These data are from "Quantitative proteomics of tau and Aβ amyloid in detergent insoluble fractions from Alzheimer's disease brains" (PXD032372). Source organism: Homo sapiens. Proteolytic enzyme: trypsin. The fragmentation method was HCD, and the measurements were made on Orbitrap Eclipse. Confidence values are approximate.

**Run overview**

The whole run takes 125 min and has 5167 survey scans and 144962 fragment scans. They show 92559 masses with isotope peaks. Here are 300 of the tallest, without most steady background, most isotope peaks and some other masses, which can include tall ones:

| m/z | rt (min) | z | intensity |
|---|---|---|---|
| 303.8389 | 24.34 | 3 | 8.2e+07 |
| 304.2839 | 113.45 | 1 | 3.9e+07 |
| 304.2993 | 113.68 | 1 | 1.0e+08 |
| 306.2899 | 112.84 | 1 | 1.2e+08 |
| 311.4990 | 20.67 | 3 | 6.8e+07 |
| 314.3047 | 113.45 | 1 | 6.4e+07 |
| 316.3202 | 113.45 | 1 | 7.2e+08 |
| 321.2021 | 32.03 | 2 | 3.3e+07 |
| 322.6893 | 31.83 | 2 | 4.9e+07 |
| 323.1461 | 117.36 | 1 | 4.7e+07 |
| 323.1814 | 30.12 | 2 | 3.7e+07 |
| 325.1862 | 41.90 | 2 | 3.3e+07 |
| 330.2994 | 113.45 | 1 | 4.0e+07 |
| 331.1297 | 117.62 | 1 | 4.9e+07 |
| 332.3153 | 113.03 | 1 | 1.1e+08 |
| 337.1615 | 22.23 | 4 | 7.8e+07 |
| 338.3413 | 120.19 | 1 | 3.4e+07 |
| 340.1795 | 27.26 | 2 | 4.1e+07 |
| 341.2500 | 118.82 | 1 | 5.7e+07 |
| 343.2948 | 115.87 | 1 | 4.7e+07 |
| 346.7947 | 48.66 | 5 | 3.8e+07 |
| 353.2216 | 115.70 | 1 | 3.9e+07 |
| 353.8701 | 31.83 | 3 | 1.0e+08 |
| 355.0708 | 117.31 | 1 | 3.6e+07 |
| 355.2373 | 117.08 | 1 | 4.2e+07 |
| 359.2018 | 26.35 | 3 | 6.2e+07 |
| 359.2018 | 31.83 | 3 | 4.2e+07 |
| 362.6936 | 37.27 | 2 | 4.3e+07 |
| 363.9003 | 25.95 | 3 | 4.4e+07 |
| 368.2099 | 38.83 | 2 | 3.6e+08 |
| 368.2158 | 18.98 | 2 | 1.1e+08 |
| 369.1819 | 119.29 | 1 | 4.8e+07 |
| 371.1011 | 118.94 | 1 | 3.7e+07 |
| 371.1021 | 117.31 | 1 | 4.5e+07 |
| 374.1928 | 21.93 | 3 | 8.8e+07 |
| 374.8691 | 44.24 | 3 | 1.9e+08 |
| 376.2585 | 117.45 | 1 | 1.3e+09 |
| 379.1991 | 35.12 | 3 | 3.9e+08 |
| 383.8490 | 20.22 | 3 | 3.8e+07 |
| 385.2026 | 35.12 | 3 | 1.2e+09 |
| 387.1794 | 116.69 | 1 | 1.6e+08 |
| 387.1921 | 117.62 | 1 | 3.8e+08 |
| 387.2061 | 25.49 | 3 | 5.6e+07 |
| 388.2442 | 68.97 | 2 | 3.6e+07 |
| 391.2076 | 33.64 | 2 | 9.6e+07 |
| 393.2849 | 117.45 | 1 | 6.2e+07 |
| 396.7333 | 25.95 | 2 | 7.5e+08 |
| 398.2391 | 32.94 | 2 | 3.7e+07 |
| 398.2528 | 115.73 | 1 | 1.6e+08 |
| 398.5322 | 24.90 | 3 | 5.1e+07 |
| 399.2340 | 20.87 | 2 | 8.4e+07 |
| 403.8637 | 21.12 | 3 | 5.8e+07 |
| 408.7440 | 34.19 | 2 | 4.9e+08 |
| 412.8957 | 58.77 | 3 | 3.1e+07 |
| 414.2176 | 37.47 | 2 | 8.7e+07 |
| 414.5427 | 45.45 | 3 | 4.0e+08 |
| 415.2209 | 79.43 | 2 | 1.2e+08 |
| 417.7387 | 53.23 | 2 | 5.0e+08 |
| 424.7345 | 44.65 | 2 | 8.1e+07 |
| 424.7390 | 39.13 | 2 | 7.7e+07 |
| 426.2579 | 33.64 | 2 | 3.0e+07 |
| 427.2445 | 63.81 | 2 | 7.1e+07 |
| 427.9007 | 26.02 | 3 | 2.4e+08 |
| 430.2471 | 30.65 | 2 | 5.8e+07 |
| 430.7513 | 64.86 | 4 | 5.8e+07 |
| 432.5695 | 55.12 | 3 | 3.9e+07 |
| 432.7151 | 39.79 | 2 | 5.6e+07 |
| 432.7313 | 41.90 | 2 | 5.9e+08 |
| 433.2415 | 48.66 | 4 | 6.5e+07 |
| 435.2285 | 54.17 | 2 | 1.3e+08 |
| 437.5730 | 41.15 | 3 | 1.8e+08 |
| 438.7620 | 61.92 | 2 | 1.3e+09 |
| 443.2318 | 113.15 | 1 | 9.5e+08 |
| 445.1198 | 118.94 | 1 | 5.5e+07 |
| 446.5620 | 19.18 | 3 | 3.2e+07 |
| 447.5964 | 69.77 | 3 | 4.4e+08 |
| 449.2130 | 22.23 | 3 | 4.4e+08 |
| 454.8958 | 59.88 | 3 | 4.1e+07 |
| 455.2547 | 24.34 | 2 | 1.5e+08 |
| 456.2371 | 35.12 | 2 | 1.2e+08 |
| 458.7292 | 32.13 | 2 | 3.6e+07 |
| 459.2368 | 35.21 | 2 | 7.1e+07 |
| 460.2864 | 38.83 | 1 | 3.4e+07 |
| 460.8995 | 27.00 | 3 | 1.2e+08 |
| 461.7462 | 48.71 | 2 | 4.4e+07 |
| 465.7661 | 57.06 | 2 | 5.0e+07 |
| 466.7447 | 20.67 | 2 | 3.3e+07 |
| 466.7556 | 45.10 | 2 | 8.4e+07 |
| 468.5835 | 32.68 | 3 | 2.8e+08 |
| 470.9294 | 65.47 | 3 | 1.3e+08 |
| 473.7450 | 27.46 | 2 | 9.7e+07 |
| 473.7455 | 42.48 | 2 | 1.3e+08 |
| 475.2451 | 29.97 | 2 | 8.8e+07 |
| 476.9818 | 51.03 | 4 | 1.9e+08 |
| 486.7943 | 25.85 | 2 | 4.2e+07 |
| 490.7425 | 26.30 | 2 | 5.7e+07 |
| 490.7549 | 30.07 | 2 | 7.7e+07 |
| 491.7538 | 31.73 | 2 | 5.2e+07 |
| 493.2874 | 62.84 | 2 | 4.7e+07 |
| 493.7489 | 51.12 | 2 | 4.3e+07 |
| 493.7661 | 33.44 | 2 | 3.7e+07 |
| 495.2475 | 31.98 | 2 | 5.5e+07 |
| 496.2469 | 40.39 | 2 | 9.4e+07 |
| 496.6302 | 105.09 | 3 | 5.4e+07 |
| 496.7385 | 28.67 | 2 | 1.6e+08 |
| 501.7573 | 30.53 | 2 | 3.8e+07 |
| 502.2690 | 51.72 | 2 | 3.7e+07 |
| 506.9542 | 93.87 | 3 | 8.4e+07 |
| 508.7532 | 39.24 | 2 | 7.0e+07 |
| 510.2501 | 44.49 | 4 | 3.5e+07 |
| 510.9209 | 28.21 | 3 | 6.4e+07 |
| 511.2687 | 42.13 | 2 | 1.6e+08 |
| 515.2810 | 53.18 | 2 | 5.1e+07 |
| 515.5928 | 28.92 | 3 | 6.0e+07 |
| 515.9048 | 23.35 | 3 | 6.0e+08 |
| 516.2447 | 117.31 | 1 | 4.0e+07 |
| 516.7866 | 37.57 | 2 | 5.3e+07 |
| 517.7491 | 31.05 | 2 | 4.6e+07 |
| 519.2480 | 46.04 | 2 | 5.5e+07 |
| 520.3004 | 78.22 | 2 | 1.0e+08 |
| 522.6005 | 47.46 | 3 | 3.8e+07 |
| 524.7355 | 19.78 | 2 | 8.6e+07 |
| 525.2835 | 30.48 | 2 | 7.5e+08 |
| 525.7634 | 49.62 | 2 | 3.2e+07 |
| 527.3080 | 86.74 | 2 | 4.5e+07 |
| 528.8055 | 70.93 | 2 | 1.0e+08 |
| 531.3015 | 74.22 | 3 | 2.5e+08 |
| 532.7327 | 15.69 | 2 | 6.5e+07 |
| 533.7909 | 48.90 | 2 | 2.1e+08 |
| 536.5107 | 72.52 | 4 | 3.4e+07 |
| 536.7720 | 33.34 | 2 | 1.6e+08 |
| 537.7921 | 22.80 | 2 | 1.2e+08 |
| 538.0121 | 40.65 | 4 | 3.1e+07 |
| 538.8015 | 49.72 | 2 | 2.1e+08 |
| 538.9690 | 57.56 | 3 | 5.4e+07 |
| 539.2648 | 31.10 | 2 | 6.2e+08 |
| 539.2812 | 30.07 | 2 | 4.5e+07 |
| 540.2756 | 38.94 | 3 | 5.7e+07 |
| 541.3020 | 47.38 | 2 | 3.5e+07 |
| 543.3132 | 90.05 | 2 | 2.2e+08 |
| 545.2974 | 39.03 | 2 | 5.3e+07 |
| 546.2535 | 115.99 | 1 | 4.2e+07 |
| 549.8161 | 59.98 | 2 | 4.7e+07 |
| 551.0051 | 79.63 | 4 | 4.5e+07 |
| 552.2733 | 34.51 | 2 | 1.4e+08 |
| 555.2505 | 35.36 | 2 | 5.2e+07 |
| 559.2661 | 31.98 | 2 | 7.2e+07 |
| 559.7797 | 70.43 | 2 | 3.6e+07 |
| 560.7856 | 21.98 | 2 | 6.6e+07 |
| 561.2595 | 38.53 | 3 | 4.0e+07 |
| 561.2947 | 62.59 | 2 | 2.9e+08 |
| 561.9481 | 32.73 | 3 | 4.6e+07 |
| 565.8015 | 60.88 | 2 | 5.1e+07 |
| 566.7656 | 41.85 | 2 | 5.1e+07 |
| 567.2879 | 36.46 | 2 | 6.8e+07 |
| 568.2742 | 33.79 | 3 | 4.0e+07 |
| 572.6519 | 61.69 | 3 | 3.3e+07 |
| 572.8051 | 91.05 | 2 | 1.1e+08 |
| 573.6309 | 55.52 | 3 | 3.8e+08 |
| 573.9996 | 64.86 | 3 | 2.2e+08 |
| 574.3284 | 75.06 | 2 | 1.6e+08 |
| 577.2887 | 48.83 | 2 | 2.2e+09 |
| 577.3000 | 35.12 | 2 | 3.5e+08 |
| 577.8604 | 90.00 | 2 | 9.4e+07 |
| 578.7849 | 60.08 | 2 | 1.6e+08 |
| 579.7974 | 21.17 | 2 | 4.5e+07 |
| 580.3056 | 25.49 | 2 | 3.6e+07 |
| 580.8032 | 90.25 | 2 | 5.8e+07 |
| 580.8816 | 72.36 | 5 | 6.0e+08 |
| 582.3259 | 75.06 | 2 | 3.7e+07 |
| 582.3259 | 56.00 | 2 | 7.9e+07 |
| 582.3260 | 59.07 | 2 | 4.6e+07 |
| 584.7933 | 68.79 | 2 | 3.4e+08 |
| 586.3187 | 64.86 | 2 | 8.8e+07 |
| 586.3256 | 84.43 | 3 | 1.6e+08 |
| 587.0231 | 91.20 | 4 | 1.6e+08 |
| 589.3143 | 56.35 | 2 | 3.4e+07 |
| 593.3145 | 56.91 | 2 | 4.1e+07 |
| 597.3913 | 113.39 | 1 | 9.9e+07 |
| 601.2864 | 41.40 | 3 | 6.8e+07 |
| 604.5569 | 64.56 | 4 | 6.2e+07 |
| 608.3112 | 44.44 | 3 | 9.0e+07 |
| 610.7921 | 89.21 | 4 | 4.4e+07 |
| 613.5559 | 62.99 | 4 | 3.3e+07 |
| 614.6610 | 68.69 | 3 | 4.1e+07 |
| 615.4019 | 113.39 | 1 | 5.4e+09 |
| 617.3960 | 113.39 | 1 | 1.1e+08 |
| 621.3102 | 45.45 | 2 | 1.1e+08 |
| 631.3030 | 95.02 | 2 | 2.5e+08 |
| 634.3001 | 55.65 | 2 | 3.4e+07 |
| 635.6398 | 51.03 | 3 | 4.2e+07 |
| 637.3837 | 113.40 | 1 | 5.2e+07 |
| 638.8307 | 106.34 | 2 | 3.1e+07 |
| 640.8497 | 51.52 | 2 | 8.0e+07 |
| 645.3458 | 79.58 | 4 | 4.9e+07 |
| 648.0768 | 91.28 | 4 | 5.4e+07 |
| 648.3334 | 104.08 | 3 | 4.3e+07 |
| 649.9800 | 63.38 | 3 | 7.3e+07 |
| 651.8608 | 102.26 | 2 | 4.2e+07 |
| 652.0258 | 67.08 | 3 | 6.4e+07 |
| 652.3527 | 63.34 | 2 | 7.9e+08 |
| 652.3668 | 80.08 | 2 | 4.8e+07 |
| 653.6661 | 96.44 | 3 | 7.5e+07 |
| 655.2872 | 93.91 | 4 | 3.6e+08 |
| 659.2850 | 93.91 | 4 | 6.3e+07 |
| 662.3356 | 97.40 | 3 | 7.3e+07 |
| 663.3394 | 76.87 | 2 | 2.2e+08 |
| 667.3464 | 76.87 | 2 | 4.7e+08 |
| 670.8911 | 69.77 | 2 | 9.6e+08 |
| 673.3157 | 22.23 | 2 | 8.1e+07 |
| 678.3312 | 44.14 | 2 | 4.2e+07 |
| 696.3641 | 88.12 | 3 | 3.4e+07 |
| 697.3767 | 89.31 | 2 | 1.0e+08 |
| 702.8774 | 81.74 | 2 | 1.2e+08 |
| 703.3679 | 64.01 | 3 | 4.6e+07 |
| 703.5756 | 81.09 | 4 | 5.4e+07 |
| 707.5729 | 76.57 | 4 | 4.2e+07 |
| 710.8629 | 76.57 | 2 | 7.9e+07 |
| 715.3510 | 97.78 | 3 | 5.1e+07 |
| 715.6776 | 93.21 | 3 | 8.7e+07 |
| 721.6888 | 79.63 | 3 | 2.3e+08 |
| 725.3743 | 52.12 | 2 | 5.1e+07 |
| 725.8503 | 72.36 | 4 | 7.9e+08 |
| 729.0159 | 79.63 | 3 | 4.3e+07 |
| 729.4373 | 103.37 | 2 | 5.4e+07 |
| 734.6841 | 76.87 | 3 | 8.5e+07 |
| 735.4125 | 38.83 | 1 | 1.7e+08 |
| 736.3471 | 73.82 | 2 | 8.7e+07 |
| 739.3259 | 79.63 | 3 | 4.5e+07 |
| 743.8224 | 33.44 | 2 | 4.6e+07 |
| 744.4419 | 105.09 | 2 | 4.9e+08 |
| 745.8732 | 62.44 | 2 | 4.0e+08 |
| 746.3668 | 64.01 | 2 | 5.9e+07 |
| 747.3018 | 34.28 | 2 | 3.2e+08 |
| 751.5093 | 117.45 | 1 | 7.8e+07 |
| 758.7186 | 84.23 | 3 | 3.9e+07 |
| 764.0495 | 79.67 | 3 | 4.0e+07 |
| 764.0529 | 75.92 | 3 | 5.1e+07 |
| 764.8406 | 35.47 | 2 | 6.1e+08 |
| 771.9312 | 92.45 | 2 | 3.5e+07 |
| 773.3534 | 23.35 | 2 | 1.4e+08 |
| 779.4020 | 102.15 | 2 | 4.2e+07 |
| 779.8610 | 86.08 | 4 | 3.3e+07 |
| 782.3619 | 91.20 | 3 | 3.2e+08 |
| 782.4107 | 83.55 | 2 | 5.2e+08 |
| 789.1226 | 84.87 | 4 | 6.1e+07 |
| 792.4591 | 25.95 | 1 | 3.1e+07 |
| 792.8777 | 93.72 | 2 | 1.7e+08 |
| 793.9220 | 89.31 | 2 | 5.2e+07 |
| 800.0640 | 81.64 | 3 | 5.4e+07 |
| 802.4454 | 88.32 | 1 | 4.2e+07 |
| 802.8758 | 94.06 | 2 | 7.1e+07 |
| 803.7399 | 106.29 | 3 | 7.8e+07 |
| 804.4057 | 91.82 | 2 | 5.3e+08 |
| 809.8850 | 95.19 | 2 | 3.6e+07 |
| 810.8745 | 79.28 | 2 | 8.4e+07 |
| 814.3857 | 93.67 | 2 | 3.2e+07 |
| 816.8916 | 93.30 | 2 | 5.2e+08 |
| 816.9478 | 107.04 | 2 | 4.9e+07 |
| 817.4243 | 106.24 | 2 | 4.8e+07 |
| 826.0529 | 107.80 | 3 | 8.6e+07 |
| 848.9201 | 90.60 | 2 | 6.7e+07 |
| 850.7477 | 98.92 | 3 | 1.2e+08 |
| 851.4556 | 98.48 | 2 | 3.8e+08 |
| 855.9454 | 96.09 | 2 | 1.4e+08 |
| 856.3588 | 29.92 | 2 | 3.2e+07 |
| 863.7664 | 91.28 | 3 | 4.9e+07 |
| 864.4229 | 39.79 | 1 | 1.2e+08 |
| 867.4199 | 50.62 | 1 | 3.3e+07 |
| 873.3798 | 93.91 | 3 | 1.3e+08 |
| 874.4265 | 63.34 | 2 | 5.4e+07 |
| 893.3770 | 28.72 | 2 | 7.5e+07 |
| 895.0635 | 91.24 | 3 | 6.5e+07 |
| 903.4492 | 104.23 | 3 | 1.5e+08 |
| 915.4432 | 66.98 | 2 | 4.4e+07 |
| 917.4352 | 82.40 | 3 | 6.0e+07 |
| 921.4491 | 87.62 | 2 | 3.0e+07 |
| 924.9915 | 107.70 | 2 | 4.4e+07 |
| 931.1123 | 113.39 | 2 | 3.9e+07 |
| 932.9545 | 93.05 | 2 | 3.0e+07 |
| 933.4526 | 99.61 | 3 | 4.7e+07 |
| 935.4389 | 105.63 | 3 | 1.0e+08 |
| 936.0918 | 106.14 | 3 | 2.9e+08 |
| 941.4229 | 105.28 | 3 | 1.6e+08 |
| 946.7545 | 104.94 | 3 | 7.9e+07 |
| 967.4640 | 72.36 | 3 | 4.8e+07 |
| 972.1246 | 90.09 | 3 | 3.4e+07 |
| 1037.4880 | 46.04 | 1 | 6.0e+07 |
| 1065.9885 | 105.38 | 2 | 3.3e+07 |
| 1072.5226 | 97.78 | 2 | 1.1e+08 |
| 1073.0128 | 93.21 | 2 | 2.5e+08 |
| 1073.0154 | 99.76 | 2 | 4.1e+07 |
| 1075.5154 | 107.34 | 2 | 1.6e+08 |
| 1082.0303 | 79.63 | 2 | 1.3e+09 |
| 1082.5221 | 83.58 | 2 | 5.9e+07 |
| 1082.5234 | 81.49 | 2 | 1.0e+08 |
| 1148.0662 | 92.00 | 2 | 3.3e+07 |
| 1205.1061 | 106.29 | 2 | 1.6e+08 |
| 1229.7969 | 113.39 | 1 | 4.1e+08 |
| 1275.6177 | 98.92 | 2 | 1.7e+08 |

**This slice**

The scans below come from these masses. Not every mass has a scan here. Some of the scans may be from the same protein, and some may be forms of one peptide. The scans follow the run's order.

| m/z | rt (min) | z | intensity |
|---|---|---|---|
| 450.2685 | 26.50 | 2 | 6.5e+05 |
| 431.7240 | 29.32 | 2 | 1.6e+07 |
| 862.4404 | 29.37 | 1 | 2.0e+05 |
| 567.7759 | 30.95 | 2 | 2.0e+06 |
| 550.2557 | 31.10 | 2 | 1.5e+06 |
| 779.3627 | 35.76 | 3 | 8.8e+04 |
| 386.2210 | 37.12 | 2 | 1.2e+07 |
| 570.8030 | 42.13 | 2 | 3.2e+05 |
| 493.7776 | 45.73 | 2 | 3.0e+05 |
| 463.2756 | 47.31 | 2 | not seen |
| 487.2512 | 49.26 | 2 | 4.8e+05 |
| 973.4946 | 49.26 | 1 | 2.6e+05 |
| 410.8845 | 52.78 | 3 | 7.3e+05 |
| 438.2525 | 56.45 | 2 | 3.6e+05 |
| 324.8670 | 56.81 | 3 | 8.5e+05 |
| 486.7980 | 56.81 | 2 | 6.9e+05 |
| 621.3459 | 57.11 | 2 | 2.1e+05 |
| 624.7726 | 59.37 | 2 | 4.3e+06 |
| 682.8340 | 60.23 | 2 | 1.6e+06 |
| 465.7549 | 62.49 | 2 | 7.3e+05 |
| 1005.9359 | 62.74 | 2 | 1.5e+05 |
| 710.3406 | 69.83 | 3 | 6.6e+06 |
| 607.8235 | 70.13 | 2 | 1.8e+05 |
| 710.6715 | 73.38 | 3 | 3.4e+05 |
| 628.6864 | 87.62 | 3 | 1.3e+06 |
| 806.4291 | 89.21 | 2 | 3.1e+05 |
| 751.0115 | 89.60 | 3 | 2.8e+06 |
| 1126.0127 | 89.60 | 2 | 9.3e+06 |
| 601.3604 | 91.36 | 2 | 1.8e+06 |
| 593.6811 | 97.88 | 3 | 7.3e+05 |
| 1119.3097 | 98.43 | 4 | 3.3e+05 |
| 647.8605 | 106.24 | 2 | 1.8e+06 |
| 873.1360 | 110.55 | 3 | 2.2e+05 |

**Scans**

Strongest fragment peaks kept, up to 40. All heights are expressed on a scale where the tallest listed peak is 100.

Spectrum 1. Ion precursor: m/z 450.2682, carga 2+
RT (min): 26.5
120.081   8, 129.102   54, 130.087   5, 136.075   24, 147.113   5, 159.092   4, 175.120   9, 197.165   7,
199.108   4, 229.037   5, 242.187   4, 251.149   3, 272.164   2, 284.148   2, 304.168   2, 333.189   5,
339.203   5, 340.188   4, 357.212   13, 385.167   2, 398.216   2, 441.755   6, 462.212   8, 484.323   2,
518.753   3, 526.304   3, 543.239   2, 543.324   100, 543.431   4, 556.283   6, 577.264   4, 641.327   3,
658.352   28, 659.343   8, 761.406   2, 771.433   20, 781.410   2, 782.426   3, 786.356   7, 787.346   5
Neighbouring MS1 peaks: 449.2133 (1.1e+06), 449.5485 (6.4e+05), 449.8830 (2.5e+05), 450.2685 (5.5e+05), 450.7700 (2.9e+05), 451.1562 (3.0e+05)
Annotation: 175.120 -> y1 +R | 333.189 -> y3 +TG | 543.324 -> y5 +PI | 272.164 -> y5++ | 658.352 -> y6 +D | 771.433 -> y7 +L | 242.187 -> b2 +KL | 357.212 -> b3 +D | 526.304 -> y5-NH3 | 641.327 -> y6-NH3 | 339.203 -> b3-H2O | 340.188 -> b3-NH3 | 441.755 -> precursor-NH3++
Potential peptides:
1) KLDPITGR	near certain

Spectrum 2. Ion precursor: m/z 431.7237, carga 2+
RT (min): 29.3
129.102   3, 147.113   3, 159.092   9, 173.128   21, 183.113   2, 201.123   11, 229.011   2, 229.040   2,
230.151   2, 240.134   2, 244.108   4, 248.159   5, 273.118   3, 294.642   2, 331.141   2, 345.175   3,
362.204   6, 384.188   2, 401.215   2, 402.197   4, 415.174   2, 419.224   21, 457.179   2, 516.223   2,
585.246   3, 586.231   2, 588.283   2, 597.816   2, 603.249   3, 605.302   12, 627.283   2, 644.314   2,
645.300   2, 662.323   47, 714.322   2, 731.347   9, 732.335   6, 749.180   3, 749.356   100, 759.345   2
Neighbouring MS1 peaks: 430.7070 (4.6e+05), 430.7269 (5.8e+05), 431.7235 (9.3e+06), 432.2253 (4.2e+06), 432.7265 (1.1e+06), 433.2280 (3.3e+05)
Annotation: 147.113 -> y1 +K | 248.159 -> y2 +T | 362.204 -> y3 +N | 419.224 -> y4 +G | 605.302 -> y5 +W | 662.323 -> y6 +G | 749.356 -> y7 +S | 201.123 -> b2 +IS | 129.102 -> y1-H2O | 345.175 -> y3-NH3 | 401.215 -> y4-H2O | 402.197 -> y4-NH3 | 588.283 -> y5-NH3 | 294.642 -> y5-NH3++ | 644.314 -> y6-H2O | 645.300 -> y6-NH3 | 731.347 -> y7-H2O | 732.335 -> y7-NH3 | 183.113 -> b2-H2O | 240.134 -> b3-H2O | 173.128 -> a2 | 230.151 -> a3 | 244.108 -> int. GW | 273.118 -> int. GNT | 331.141 -> int. SGW | 415.174 -> int. GWGN | 159.092 -> immonium W
Potential peptides:
1) ISGWGNTK	near certain

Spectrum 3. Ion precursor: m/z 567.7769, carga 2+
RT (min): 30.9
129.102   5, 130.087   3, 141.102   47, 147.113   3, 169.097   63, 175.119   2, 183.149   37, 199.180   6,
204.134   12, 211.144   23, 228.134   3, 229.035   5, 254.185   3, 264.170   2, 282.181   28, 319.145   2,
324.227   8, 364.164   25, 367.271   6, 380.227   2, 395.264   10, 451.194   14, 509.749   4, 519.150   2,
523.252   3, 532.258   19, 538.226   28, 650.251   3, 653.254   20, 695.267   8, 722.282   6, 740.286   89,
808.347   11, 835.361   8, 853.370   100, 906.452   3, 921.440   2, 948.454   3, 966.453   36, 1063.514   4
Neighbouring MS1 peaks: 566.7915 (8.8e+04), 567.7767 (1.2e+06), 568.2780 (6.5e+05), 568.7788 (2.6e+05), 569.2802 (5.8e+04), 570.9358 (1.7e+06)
Annotation: no assignments
Potential peptides: not identified

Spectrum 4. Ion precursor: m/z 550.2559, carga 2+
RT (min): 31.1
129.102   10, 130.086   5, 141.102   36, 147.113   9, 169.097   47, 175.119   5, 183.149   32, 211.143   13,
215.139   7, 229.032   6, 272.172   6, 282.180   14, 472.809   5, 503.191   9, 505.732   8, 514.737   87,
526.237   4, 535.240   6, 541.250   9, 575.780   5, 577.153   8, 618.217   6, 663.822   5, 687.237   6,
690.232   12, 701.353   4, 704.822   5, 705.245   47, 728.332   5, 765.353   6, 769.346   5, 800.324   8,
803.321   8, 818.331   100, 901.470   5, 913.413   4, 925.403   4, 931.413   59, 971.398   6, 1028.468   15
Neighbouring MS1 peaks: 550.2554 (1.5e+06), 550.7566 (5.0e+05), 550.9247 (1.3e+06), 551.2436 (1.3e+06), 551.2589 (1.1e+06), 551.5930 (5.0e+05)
Annotation: 147.113 -> y1 +K | 618.217 -> y5 | 705.245 -> y6 +S | 818.331 -> y7 +L | 931.413 -> y8 +I | 1028.468 -> y9 +P | 514.737 -> y9++ | 169.097 -> b2 +AP | 282.180 -> b3 +I | 129.102 -> y1-H2O | 130.086 -> y1-NH3 | 687.237 -> y6-H2O | 800.324 -> y7-H2O | 913.413 -> y8-H2O | 505.732 -> y9-H2O++ | 141.102 -> a2 | 541.250 -> precursor-H2O++ | 183.149 -> int. PI-CO | 211.143 -> int. PI
Potential peptides:
1) APILSDSSC(+57.02)K plus a sodium ion in place of a proton (+21.982 Da), site not determined	very likely

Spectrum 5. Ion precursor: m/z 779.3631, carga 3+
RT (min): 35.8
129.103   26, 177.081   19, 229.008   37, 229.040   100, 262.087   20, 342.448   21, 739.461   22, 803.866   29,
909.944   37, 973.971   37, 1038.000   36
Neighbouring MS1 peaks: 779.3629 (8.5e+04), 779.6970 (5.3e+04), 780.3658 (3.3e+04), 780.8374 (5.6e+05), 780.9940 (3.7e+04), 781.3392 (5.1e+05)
Annotation: 803.866 -> y14++ | 909.944 -> y16++ +VI | 973.971 -> y18++ +GA | 1038.000 -> y19++ +Q | 262.087 -> b2 +TC(+57.02)
Potential peptides:
1) TC(+57.02)QGAVITGQQC(+57.02)EGTGEEVRR	toss-up

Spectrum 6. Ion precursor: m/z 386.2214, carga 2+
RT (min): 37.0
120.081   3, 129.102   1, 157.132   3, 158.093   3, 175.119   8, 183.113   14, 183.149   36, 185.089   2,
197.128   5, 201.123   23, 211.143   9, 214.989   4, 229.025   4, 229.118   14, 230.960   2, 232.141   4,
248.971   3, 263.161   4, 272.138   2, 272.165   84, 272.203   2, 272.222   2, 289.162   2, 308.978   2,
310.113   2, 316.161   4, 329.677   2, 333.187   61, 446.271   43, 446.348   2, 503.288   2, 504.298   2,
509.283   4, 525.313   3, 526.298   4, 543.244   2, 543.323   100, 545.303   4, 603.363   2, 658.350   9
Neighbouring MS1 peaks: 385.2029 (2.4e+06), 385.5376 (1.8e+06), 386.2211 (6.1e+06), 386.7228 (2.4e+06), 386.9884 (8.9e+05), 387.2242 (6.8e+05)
Relative to scan 1, this peptide measures about 128.09 Da lighter. Shared peaks include that scan's y1, y3, y5, y5++ and y6. Moved by the same mass: scan 1's b3 to 229.118 (b2 here).
Annotation: 175.119 -> y1 +R | 232.141 -> y2 +G | 333.187 -> y3 +T | 446.271 -> y4 +I | 543.323 -> y5 +P | 272.165 -> y5++ | 658.350 -> y6 +D | 329.677 -> y6++ | 229.118 -> b2 +LD | 158.093 -> y1-NH3 | 316.161 -> y3-NH3 | 525.313 -> y5-H2O | 526.298 -> y5-NH3 | 263.161 -> y5-H2O++ | 201.123 -> a2 | 183.149 -> int. PI-CO | 211.143 -> int. PI
Potential peptides:
1) LDPITGR	near certain

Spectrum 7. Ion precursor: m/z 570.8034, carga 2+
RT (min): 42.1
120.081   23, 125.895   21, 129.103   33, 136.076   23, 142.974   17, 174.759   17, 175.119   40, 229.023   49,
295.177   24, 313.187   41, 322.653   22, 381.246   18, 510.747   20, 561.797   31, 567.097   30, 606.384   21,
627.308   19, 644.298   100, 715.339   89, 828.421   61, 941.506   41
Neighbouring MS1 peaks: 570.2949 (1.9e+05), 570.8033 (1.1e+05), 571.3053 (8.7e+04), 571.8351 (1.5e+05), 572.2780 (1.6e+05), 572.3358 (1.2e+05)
Annotation: 175.119 -> y1 +R | 644.298 -> y6 | 322.653 -> y6++ | 715.339 -> y7 +A | 828.421 -> y8 +I | 941.506 -> y9 +L | 313.187 -> b3 +QAL | 295.177 -> b3-H2O | 561.797 -> precursor-H2O++
Potential peptides:
1) QALIAPGDAER	near certain

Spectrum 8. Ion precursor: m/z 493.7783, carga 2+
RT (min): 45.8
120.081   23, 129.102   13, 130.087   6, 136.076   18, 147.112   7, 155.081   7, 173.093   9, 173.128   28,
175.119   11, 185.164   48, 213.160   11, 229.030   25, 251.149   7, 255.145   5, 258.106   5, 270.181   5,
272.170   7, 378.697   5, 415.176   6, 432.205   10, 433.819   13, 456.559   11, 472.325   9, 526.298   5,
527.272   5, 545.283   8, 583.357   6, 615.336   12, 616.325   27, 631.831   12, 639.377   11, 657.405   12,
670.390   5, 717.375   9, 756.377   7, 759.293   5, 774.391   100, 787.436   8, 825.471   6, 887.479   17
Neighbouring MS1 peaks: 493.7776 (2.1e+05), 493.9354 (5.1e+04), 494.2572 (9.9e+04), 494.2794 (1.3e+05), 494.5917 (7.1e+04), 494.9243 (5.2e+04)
Annotation: 175.119 -> y1 +R | 272.170 -> y2 +P | 432.205 -> y3 +C(+57.02) | 545.283 -> y4 +L | 616.325 -> y5 +A | 717.375 -> y6 +T | 774.391 -> y7 +G | 887.479 -> y8 +L | 213.160 -> b2 +VL | 270.181 -> b3 +G | 255.145 -> y2-NH3 | 415.176 -> y3-NH3 | 527.272 -> y4-H2O | 756.377 -> y7-H2O | 378.697 -> y7-H2O++ | 185.164 -> a2 | 155.081 -> int. TA-H2O | 173.093 -> int. TA
Potential peptides:
1) VLGTALC(+57.02)PR	near certain

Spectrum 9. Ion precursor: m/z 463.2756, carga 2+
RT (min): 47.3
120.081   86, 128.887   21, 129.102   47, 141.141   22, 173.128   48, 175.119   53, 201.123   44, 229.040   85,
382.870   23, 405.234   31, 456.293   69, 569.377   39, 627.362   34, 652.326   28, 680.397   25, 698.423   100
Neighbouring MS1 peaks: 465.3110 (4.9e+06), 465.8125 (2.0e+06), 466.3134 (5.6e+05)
Annotation: 175.119 -> y1 +R | 456.293 -> y4 +PLA | 569.377 -> y5 +L | 698.423 -> y6 +E | 680.397 -> b6 | 405.234 -> y7-NH3++
Potential peptides:
1) VQELPLAR	very likely

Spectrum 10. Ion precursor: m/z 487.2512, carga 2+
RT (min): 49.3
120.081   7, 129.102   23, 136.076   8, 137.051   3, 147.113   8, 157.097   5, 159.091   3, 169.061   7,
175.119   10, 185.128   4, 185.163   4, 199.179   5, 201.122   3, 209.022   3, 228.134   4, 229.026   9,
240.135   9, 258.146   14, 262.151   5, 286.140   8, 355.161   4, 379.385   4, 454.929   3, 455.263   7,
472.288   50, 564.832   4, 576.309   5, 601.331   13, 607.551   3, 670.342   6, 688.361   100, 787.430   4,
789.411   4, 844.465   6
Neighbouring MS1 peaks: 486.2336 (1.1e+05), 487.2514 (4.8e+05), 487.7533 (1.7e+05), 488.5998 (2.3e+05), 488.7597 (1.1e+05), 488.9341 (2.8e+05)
Annotation: 175.119 -> y1 +R | 262.151 -> y2 +S | 472.288 -> y4 +PL | 601.331 -> y5 +E | 688.361 -> y6 +S | 787.430 -> y7 +V | 286.140 -> b3 +(+42.01)-SGV | 455.263 -> y4-NH3 | 228.134 -> y4-NH3++ | 169.061 -> b2-H2O | 355.161 -> b4-H2O | 258.146 -> a3 | 129.102 -> int. GV-CO | 157.097 -> int. GV | 201.122 -> int. LS
Potential peptides:
1) (+42.01)-SGVSEPLSR	near certain

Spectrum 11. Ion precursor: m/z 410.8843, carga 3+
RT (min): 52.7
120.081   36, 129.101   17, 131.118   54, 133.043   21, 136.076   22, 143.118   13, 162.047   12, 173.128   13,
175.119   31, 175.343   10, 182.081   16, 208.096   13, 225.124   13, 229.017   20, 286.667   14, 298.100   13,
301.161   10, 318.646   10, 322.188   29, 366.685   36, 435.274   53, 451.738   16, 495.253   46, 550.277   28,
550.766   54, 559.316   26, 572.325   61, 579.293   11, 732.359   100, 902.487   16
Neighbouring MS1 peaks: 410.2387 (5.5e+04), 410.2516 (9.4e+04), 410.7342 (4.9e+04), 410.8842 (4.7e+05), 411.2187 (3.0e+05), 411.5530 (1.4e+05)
Annotation: 175.119 -> y1 +R | 322.188 -> y2 +F | 435.274 -> y3 +L | 572.325 -> y4 +H | 286.667 -> y4++ | 732.359 -> y5 +C(+57.02) | 366.685 -> y5++ | 451.738 -> y7++ +GI | 495.253 -> y8++ +S | 550.277 -> y9-H2O++ | 550.766 -> y9-NH3++ | 225.124 -> b2-NH3 | 298.100 -> int. C(+57.02)H | 120.081 -> immonium F | 133.043 -> immonium C(cam)
Potential peptides:
1) LQSGIC(+57.02)HLFR	near certain

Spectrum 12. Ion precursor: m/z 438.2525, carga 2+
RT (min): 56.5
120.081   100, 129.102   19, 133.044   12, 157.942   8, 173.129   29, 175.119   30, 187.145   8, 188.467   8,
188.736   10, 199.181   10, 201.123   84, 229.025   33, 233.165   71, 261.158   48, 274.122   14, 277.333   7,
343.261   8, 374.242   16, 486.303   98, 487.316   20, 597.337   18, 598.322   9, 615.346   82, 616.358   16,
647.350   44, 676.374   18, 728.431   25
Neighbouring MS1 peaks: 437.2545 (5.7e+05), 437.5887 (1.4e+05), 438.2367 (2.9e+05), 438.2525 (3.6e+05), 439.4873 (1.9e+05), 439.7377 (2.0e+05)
Annotation: 175.119 -> y1 +R | 486.303 -> y4 +PTL | 615.346 -> y5 +E | 728.431 -> y6 +L | 261.158 -> b2 +FL | 597.337 -> y5-H2O | 598.322 -> y5-NH3 | 233.165 -> a2 | 120.081 -> immonium F
Potential peptides:
1) FLEPTLR	likely

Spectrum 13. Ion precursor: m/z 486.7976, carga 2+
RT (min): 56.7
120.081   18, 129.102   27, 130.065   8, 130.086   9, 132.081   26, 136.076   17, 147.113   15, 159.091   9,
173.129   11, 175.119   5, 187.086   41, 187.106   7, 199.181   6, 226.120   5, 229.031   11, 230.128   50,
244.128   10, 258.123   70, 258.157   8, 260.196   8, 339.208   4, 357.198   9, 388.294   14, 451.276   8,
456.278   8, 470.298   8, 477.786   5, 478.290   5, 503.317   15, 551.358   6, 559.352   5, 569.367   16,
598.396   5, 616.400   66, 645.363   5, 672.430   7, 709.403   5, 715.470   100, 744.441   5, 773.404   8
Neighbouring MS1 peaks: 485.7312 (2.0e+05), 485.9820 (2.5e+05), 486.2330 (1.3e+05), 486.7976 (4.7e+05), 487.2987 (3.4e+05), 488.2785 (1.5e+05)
Annotation: 147.113 -> y1 +K | 260.196 -> y2 +L | 388.294 -> y3 +K | 503.317 -> y4 +D | 616.400 -> y5 +L | 715.470 -> y6 +V | 451.276 -> y7++ +W | 258.123 -> b2 +AW | 357.198 -> b3 +V | 129.102 -> y1-H2O | 130.086 -> y1-NH3 | 598.396 -> y5-H2O | 230.128 -> a2 | 477.786 -> precursor-H2O++ | 478.290 -> precursor-NH3++ | 244.128 -> int. DK | 456.278 -> int. VLDK | 470.298 -> int. LDKL | 159.091 -> immonium W
Potential peptides:
1) AWVLDKLK	near certain

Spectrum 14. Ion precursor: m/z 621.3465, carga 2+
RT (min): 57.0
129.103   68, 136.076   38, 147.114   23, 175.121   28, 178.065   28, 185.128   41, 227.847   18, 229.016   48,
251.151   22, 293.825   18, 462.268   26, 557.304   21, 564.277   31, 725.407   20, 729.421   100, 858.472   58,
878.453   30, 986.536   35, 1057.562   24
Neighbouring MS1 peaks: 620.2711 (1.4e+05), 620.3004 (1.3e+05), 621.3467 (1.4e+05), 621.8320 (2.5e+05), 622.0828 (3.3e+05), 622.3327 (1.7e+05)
Annotation: 175.121 -> y1 +R | 462.268 -> y4 +SLS | 729.421 -> y7 +GPL | 858.472 -> y8 +E | 986.536 -> y9 +Q | 1057.562 -> y10 +A | 185.128 -> b2 +LA
Potential peptides:
1) LAAQEGPLSLSR	near certain

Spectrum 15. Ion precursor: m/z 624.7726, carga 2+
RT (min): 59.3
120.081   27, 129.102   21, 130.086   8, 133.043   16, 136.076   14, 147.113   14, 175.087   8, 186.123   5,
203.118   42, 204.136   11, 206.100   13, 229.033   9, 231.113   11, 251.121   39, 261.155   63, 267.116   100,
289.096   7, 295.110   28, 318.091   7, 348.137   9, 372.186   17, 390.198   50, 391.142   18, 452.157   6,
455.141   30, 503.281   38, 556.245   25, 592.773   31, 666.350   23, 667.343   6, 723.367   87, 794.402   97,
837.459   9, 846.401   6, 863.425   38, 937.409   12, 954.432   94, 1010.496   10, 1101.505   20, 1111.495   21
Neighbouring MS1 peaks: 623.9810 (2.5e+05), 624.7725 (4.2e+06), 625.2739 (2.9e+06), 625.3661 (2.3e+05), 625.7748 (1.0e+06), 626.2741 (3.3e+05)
Annotation: 147.113 -> y1 +K | 204.136 -> y2 +G | 261.155 -> y3 +G | 390.198 -> y4 +E | 503.281 -> y5 +L | 666.350 -> y6 +Y | 723.367 -> y7 +G | 794.402 -> y8 +A | 954.432 -> y9 +C(+57.02) | 1101.505 -> y10 +F | 295.110 -> b2 +M(+15.99)F | 455.141 -> b3 +C(+57.02) | 129.102 -> y1-H2O | 130.086 -> y1-NH3 | 186.123 -> y2-H2O | 372.186 -> y4-H2O | 937.409 -> y9-NH3 | 231.113 -> b2-CH4SO | 391.142 -> b3-CH4SO | 267.116 -> a2 | 592.773 -> precursor-CH4SO++ | 289.096 -> int. C(+57.02)AG | 452.157 -> int. C(+57.02)AGY | 120.081 -> immonium F | 133.043 -> immonium C(cam) | 136.076 -> immonium Y
Potential peptides:
1) M(+15.99)FC(+57.02)AGYLEGGK	near certain

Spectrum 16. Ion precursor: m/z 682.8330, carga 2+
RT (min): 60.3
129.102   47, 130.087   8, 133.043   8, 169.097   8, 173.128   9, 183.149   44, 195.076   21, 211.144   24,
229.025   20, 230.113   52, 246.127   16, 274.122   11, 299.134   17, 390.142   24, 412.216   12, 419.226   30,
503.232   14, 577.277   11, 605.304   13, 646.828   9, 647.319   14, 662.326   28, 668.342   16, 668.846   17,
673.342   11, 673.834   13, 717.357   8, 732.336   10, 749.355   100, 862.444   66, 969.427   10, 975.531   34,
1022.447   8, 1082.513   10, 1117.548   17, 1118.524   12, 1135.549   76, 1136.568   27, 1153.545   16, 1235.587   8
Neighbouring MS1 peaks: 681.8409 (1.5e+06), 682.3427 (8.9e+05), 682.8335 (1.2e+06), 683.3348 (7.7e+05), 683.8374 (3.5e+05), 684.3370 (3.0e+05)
Relative to scan 2, the neutral mass is about 502.22 Da heavier. Shared peaks include that scan's y4, y5, y6 and y7.
Annotation: 419.226 -> y4 | 605.304 -> y5 +W | 662.326 -> y6 +G | 749.355 -> y7 +S | 862.444 -> y8 +I | 975.531 -> y9 +L | 1135.549 -> y10 +C(+57.02) | 230.113 -> b2 +TQ | 390.142 -> b3 +C(+57.02) | 503.232 -> b4 +L | 129.102 -> y1-H2O | 130.087 -> y1-NH3 | 732.336 -> y7-NH3 | 1117.548 -> y10-H2O | 1118.524 -> y10-NH3 | 673.834 -> precursor-H2O++ | 246.127 -> int. C(+57.02)L-CO | 274.122 -> int. C(+57.02)L | 133.043 -> immonium C(cam)
Potential peptides:
1) TQC(+57.02)LISGWGNTK	near certain

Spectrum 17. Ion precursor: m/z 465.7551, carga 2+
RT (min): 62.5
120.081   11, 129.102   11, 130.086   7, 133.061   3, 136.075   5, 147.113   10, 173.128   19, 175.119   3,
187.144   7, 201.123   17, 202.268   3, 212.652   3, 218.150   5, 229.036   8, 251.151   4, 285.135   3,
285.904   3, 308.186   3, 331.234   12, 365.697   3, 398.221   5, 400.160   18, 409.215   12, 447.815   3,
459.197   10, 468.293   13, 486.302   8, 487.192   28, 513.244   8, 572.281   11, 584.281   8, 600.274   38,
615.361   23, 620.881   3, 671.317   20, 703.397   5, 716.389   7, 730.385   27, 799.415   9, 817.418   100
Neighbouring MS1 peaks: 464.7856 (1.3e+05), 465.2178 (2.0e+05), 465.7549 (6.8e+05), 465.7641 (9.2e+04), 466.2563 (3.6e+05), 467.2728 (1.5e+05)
Annotation: 147.113 -> y1 +K | 218.150 -> y2 +A | 331.234 -> y3 +L | 468.293 -> y4 +H | 615.361 -> y5 +F | 308.186 -> y5++ | 730.385 -> y6 +D | 365.697 -> y6++ | 817.418 -> y7 +S | 409.215 -> y7++ | 201.123 -> b2 +IS | 600.274 -> b5 +DFH | 129.102 -> y1-H2O | 130.086 -> y1-NH3 | 799.415 -> y7-H2O | 173.128 -> a2 | 572.281 -> a5 | 251.151 -> int. HL | 285.135 -> int. FH | 398.221 -> int. FHL | 400.160 -> int. DFH | 487.192 -> int. SDFH | 513.244 -> int. DFHL | 120.081 -> immonium F
Potential peptides:
1) ISDFHLAK	near certain

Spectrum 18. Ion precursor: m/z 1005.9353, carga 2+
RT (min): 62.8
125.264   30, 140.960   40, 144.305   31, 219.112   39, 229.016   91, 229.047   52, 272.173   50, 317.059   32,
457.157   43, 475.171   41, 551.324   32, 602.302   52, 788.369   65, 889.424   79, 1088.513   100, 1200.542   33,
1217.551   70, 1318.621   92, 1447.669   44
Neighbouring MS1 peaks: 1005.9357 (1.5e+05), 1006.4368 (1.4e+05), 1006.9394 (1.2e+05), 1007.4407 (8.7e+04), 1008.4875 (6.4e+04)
Annotation: 272.173 -> y2 +PR | 602.302 -> y5 +GSW | 788.369 -> y7 +GE | 889.424 -> y8 +T | 1088.513 -> y10 +AQ | 1217.551 -> y11 +E | 1318.621 -> y12 +T | 1447.669 -> y13 +E | 219.112 -> b2 +AF | 1200.542 -> y11-NH3 | 475.171 -> int. TDEE
Potential peptides:
1) AFTDEETEAQTGEGSWPR	near certain

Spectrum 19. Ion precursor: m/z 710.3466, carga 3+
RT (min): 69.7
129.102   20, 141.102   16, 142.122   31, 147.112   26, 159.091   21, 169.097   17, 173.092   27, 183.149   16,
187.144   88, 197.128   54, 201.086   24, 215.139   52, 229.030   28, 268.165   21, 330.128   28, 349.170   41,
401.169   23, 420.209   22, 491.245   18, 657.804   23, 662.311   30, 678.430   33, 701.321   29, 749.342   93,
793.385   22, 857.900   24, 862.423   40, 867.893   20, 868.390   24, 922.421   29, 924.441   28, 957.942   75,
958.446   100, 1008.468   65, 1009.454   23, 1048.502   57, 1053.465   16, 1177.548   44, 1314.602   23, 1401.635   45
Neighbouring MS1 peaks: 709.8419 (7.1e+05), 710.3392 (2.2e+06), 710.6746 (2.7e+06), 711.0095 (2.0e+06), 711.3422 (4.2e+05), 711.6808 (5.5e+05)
Annotation: 147.112 -> y1 +K | 349.170 -> y3 +SD | 420.209 -> y4 +A | 491.245 -> y5 +A | 662.311 -> y7 +GN | 749.342 -> y8 +S | 862.423 -> y9 +I | 1048.502 -> y10 +W | 1177.548 -> y11 +E | 1314.602 -> y12 +H | 657.804 -> y12++ | 1401.635 -> y13 +S | 701.321 -> y13++ | 793.385 -> y15++ +AI | 857.900 -> y16++ +E | 922.421 -> y17++ +E | 957.942 -> y18++ +A | 1008.468 -> y19++ +T | 215.139 -> b2 +IT | 129.102 -> y1-H2O | 197.128 -> b2-H2O | 268.165 -> b3-H2O | 187.144 -> a2 | 173.092 -> int. TA | 201.086 -> int. AE | 330.128 -> int. AEE | 401.169 -> int. AEEA | 159.091 -> immonium W | 958.446 -> y18++ isotope
Potential peptides:
1) ITAEEAISHEWISGNAASDK	very likely

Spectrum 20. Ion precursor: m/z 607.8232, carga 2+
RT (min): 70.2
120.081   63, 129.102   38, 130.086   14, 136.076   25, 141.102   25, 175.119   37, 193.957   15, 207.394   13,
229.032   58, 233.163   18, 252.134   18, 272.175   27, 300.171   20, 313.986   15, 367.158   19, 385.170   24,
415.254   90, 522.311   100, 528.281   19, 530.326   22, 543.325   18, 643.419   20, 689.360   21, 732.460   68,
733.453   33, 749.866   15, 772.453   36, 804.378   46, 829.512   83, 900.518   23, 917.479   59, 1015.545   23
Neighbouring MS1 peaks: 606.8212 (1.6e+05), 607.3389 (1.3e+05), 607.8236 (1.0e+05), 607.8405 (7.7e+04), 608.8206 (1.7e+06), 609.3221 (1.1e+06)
Annotation: 175.119 -> y1 +R | 530.326 -> y4 +ELL | 643.419 -> y5 +L | 772.453 -> y6 +E | 900.518 -> y7 +Q | 1015.545 -> y8 +D
Potential peptides:
1) GAADQELELLR	very likely

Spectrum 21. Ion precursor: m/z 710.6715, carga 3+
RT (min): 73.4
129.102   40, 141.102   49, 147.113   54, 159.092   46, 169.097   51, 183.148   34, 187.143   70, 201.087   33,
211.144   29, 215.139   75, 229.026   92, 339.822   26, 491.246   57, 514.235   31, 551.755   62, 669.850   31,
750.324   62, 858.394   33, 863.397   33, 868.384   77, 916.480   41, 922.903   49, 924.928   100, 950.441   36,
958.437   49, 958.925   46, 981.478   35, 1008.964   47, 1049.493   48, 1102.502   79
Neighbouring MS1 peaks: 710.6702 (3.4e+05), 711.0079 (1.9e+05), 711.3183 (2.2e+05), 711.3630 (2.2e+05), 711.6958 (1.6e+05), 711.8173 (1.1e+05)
Against scan 19, this peptide measures about 0.97 Da heavier. The peaks in common include scan 19's b2, y1 and y5. Moved by the same mass, divided by the ion's charge: that scan's y8 to 750.324, y9 to 863.397, y10 to 1049.493, y16++ to 858.394, y17++ to 922.903.
Annotation: 147.113 -> y1 +K | 491.246 -> y5 | 750.324 -> y8 +SGN(+0.98) | 863.397 -> y9 +I | 1049.493 -> y10 +W | 858.394 -> y16++ | 922.903 -> y17++ +E | 958.437 -> y18++ +A | 1008.964 -> y19++ +T | 215.139 -> b2 +IT | 129.102 -> y1-H2O | 187.143 -> a2 | 201.087 -> int. AE | 159.092 -> immonium W
Potential peptides:
1) ITAEEAISHEWISGN(+0.98)AASDK	very likely

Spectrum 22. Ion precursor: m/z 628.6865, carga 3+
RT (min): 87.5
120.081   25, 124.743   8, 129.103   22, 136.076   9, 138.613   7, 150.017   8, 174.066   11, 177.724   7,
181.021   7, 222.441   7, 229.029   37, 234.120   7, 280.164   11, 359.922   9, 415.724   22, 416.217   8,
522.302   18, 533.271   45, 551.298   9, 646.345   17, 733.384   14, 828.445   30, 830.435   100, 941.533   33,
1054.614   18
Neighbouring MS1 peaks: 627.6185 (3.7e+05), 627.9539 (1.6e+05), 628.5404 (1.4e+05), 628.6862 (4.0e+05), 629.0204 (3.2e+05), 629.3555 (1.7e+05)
Annotation: 533.271 -> y5 | 646.345 -> y6 +L | 733.384 -> y7 +S | 830.435 -> y8 +P | 415.724 -> y8++ | 828.445 -> b8 | 941.533 -> b9 +L | 1054.614 -> b10 +L
Potential peptides:
1) KLIGSVDDLLPSLPSSSR	very likely

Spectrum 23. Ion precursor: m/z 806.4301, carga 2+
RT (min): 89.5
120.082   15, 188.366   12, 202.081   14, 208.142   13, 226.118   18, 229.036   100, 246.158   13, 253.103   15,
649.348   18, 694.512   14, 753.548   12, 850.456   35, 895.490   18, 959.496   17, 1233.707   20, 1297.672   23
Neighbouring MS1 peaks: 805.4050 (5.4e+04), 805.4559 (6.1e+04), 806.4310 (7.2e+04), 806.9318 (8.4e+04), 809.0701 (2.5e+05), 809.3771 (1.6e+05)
Annotation: 246.158 -> y2 +AR | 959.496 -> y8 | 1297.672 -> y11 +PQI | 649.348 -> y11++ | 202.081 -> b2 +NS | 895.490 -> y8-CH4SO
Potential peptides:
1) NSLPQIPM(+15.99)LNLEAR	very likely

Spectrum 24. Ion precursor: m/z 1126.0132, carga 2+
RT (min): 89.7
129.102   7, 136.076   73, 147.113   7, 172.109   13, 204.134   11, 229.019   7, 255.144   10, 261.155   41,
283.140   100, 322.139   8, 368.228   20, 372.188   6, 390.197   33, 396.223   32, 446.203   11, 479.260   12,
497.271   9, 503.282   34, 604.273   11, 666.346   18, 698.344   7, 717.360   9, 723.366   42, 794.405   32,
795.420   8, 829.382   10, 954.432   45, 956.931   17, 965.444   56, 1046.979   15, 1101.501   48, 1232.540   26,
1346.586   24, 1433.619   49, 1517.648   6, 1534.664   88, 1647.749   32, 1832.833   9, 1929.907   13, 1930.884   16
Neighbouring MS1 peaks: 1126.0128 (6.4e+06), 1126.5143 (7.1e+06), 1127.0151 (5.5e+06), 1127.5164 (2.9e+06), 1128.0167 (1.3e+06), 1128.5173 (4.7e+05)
Relative to scan 15, the neutral mass is about 1002.48 Da heavier. Shared peaks include scan 15's y3, y4, y5, y6, y7, y8, y9 and y10.
Annotation: 147.113 -> y1 +K | 204.134 -> y2 +G | 261.155 -> y3 +G | 390.197 -> y4 +E | 503.282 -> y5 +L | 666.346 -> y6 +Y | 723.366 -> y7 +G | 794.405 -> y8 +A | 954.432 -> y9 +C(+57.02) | 1101.501 -> y10 +F | 1232.540 -> y11 +M | 1346.586 -> y12 +N | 1433.619 -> y13 +S | 1534.664 -> y14 +T | 1647.749 -> y15 +I | 1832.833 -> y17 +GQ | 965.444 -> y18++ +P | 1046.979 -> y19++ +Y | 322.139 -> b3 +SAY | 604.273 -> b6 +PGQ | 717.360 -> b7 +I | 129.102 -> y1-H2O | 372.188 -> y4-H2O | 1517.648 -> y14-NH3 | 956.931 -> y18-NH3++ | 283.140 -> int. PGQ | 396.223 -> int. PGQI | 446.203 -> int. YPGQ | 497.271 -> int. PGQIT | 136.076 -> immonium Y
Potential peptides:
1) SAYPGQITSNMFC(+57.02)AGYLEGGK	near certain

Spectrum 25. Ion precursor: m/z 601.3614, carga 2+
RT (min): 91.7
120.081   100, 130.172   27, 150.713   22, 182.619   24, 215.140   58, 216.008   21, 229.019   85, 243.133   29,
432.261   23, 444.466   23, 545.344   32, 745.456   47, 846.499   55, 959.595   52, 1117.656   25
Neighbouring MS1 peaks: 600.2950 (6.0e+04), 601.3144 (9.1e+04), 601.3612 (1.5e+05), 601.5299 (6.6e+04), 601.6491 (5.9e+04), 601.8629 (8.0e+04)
Annotation: 432.261 -> y4 | 545.344 -> y5 +L | 745.456 -> y7 +SI | 846.499 -> y8 +T | 959.595 -> y9 +I | 243.133 -> b2 +EI | 215.140 -> a2
Potential peptides:
1) EIITSILLSGR	near certain

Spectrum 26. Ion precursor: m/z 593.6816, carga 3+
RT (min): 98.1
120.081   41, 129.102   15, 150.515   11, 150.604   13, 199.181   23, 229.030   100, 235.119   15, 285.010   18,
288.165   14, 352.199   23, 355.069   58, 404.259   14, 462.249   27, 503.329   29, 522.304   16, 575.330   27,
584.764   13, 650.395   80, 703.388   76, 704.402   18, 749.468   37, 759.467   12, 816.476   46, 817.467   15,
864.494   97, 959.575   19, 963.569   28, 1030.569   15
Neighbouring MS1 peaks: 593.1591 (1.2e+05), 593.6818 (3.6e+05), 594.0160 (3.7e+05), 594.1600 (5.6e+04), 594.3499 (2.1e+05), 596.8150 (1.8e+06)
Annotation: 404.259 -> y3 +TRK | 503.329 -> y4 +V | 650.395 -> y5 +F | 749.468 -> y6 +V | 864.494 -> y7 +D | 963.569 -> y8 +V | 235.119 -> b2 +HP | 462.249 -> b4 +NI | 575.330 -> b5 +L | 288.165 -> b5++ | 703.388 -> b6 +Q | 352.199 -> b6++ | 816.476 -> b7 +L | 1030.569 -> b9 +VD | 129.102 -> y1-H2O | 120.081 -> immonium F
Potential peptides:
1) HPNILQLVDVFVTRK	near certain

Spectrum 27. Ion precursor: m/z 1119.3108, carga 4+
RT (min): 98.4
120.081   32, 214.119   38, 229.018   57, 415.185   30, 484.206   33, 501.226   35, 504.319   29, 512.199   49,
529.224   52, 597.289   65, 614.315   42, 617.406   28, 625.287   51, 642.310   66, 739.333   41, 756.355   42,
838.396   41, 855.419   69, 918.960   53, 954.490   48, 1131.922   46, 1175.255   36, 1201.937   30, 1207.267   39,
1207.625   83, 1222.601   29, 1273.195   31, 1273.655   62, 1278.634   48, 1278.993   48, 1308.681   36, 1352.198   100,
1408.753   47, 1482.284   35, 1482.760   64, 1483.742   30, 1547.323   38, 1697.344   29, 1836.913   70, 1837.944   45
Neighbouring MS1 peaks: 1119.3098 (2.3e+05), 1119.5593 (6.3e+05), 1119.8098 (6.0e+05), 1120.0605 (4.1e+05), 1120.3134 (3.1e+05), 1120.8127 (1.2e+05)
Annotation: 504.319 -> y4 | 617.406 -> y5 +I | 1836.913 -> y16 | 918.960 -> y16++ | 1308.681 -> y23++ | 1352.198 -> y24++ +S | 1408.753 -> y25++ +I | 1482.284 -> y26++ +F | 1207.267 -> y32+++ | 415.185 -> b4 | 529.224 -> b5 +N | 642.310 -> b6 +I | 756.355 -> b7 +N | 855.419 -> b8 +V | 954.490 -> b9 +V | 1222.601 -> b23++ | 512.199 -> b5-NH3 | 625.287 -> b6-NH3 | 739.333 -> b7-NH3 | 838.396 -> b8-NH3 | 614.315 -> a6 | 214.119 -> int. NV | 120.081 -> immonium F
Potential peptides:
1) LGEDNINVVEGNEQFISASKSIVH(+57.02)PSYNSNTLNNDIMLIK	long shot
2) LGEDNINVVEGNEQFISASK(+57.02)SIVHPSYNSNTLNNDIMLIK	long shot

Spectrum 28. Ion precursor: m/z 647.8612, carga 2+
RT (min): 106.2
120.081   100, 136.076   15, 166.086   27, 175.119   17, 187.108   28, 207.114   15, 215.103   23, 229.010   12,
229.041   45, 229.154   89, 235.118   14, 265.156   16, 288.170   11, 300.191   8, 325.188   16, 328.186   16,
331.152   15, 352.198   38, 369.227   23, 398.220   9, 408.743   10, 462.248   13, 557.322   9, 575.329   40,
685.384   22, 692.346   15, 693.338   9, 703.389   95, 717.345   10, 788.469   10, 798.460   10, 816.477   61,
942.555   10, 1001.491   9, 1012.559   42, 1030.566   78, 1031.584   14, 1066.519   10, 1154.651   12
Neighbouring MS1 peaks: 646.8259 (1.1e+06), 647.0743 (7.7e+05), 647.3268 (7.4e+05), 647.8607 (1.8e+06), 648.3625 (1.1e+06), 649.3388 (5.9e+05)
Compared with scan 26, the neutral mass is about 484.32 Da lighter. Recurring here: that scan's b2, b4, b5, b5++, b6, b6++, b7 and b9. Moved by the same mass: that scan's y6 to 265.156 (y2 here).
Annotation: 166.086 -> y1 +F | 265.156 -> y2 +V | 235.118 -> b2 +HP | 462.248 -> b4 +NI | 575.329 -> b5 +L | 288.170 -> b5++ | 703.389 -> b6 +Q | 352.198 -> b6++ | 816.477 -> b7 +L | 408.743 -> b7++ | 1030.566 -> b9 +VD | 331.152 -> b3-H2O | 557.322 -> b5-H2O | 685.384 -> b6-H2O | 798.460 -> b7-H2O | 1012.559 -> b9-H2O | 187.108 -> int. VD-CO | 215.103 -> int. VD | 325.188 -> int. PNI | 328.186 -> int. LVD | 120.081 -> immonium F
Potential peptides:
1) HPNILQLVDVF	near certain

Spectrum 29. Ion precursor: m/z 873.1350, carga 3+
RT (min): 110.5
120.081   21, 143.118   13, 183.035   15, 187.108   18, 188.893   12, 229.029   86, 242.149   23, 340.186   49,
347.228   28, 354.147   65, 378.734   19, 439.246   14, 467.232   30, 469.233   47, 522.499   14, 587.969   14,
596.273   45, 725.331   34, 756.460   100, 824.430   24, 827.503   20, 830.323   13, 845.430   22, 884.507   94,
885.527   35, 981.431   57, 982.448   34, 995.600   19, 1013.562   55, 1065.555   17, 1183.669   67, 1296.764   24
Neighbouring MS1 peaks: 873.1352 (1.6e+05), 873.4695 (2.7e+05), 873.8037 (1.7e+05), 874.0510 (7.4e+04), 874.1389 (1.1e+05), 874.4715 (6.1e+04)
Annotation: 347.228 -> y3 +SIK | 756.460 -> y7 | 378.734 -> y7++ | 827.503 -> y8 +A | 884.507 -> y9 +G | 1013.562 -> y10 +E | 1183.669 -> y12 +GI | 1296.764 -> y13 +L | 354.147 -> b3 +C(+39.99)LP | 467.232 -> b4 +L | 596.273 -> b5 +E | 981.431 -> b9 | 242.149 -> int. LQ | 340.186 -> int. PLE
Potential peptides:
1) C(+39.99)LPLEEGQAVLQLGIEGAPQALSIK	likely

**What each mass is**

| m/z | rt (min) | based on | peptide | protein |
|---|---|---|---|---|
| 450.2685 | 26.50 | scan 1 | KLDPITGR | HNRNPD |
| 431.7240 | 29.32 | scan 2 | ISGWGNTK | PRSS1 of Bos taurus, a contaminant |
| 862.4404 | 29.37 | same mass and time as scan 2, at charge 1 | ISGWGNTK | PRSS1 of Bos taurus, a contaminant |
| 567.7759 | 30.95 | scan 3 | not assigned | - |
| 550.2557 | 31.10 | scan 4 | APILSDSSC(+57.02)K with a sodium ion in place of a proton (+21.982 Da) (unlocalised) | PRSS1 of Bos taurus, a contaminant |
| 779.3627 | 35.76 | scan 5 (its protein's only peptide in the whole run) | TC(+57.02)QGAVITGQQC(+57.02)EGTGEEVRR (uncertain) | ADGRB3, if the peptide is right (rests on one peptide) |
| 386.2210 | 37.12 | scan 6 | LDPITGR | HNRNPD |
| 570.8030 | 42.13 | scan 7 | QALIAPGDAER | TLN2 |
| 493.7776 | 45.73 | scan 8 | VLGTALC(+57.02)PR | DMWD |
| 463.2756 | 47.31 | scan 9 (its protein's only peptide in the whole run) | VQELPLAR | NFYC (rests on one peptide) |
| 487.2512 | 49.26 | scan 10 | (+42.01)-SGVSEPLSR | PTK2B |
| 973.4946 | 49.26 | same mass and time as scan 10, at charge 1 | (+42.01)-SGVSEPLSR | PTK2B |
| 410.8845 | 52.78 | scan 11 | LQSGIC(+57.02)HLFR | DARS1 |
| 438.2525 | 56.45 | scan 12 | FLEPTLR (uncertain) | DARS1, if the peptide is right |
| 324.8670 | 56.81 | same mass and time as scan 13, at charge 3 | AWVLDKLK | EEF1A1 (or a close relative) |
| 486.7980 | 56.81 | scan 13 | AWVLDKLK | EEF1A1 (or a close relative) |
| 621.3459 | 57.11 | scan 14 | LAAQEGPLSLSR | APC2 |
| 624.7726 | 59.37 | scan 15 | M(+15.99)FC(+57.02)AGYLEGGK | PRSS1 of Bos taurus, a contaminant |
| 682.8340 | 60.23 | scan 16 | TQC(+57.02)LISGWGNTK | PRSS1 of Bos taurus, a contaminant |
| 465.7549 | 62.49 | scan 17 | ISDFHLAK | CAMKV |
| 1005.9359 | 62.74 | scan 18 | AFTDEETEAQTGEGSWPR | DMWD |
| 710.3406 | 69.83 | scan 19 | ITAEEAISHEWISGNAASDK | CAMKV |
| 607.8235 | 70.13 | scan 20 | GAADQELELLR | APC2 |
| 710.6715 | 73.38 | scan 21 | ITAEEAISHEWISGN(+0.98)AASDK | CAMKV |
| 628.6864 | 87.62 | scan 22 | KLIGSVDDLLPSLPSSSR | PTK2B |
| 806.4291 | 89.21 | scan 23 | NSLPQIPM(+15.99)LNLEAR | PTK2B |
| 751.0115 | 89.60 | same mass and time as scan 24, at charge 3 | SAYPGQITSNMFC(+57.02)AGYLEGGK | PRSS1 of Bos taurus, a contaminant |
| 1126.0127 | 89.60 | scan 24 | SAYPGQITSNMFC(+57.02)AGYLEGGK | PRSS1 of Bos taurus, a contaminant |
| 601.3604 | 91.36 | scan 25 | EIITSILLSGR | PTK2B |
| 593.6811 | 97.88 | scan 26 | HPNILQLVDVFVTRK | CAMKV |
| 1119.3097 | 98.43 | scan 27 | LGEDNINVVEGNEQFISASKSIVH(+57.02)PSYNSNTLNNDIMLIK (only a guess) | PRSS1 of Bos taurus, a contaminant, if the peptide is right |
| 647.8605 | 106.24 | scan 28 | HPNILQLVDVF | CAMKV |
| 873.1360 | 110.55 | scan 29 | C(+39.99)LPLEEGQAVLQLGIEGAPQALSIK (uncertain) | PTK2B, if the peptide is right |

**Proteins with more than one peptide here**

- Scans 1 and 6: 2 peptides of Heterogeneous nuclear ribonucleoprotein D0 (HNRNPD, Q14103). These scans cover residues 129-136 of its 355 residues.
- Scans 2, 4, 15, 16 and 24: 5 peptides of Serine protease 1 (PRSS1, P00760, Bos taurus), a common contaminant. These scans cover residues 137-148 and 163-193 of its 246 residues. Scan 27 may belong here too.
- Scans 8 and 18: 2 peptides of Dystrophia myotonica WD repeat-containing protein (DMWD, Q09019). These scans cover residues 578-586 and 634-651 of its 674 residues.
- Scans 10, 22, 23 and 25: 4 peptides of Protein-tyrosine kinase 2-beta (PTK2B, Q14289). These scans cover residues 2-10, 69-79, 374-387 and 919-936 of its 1009 residues. Scan 29 may belong here too.
- Scans 14 and 20: 2 peptides of Adenomatous polyposis coli protein 2 (APC2, O95996). These scans cover residues 1058-1069 and 1334-1344 of its 2303 residues.
- Scans 17, 19, 21, 26 and 28: 4 peptides of CaM kinase-like vesicle-associated protein (CAMKV, Q8NCB2). These scans cover residues 79-93, 164-171 and 275-294 of its 501 residues.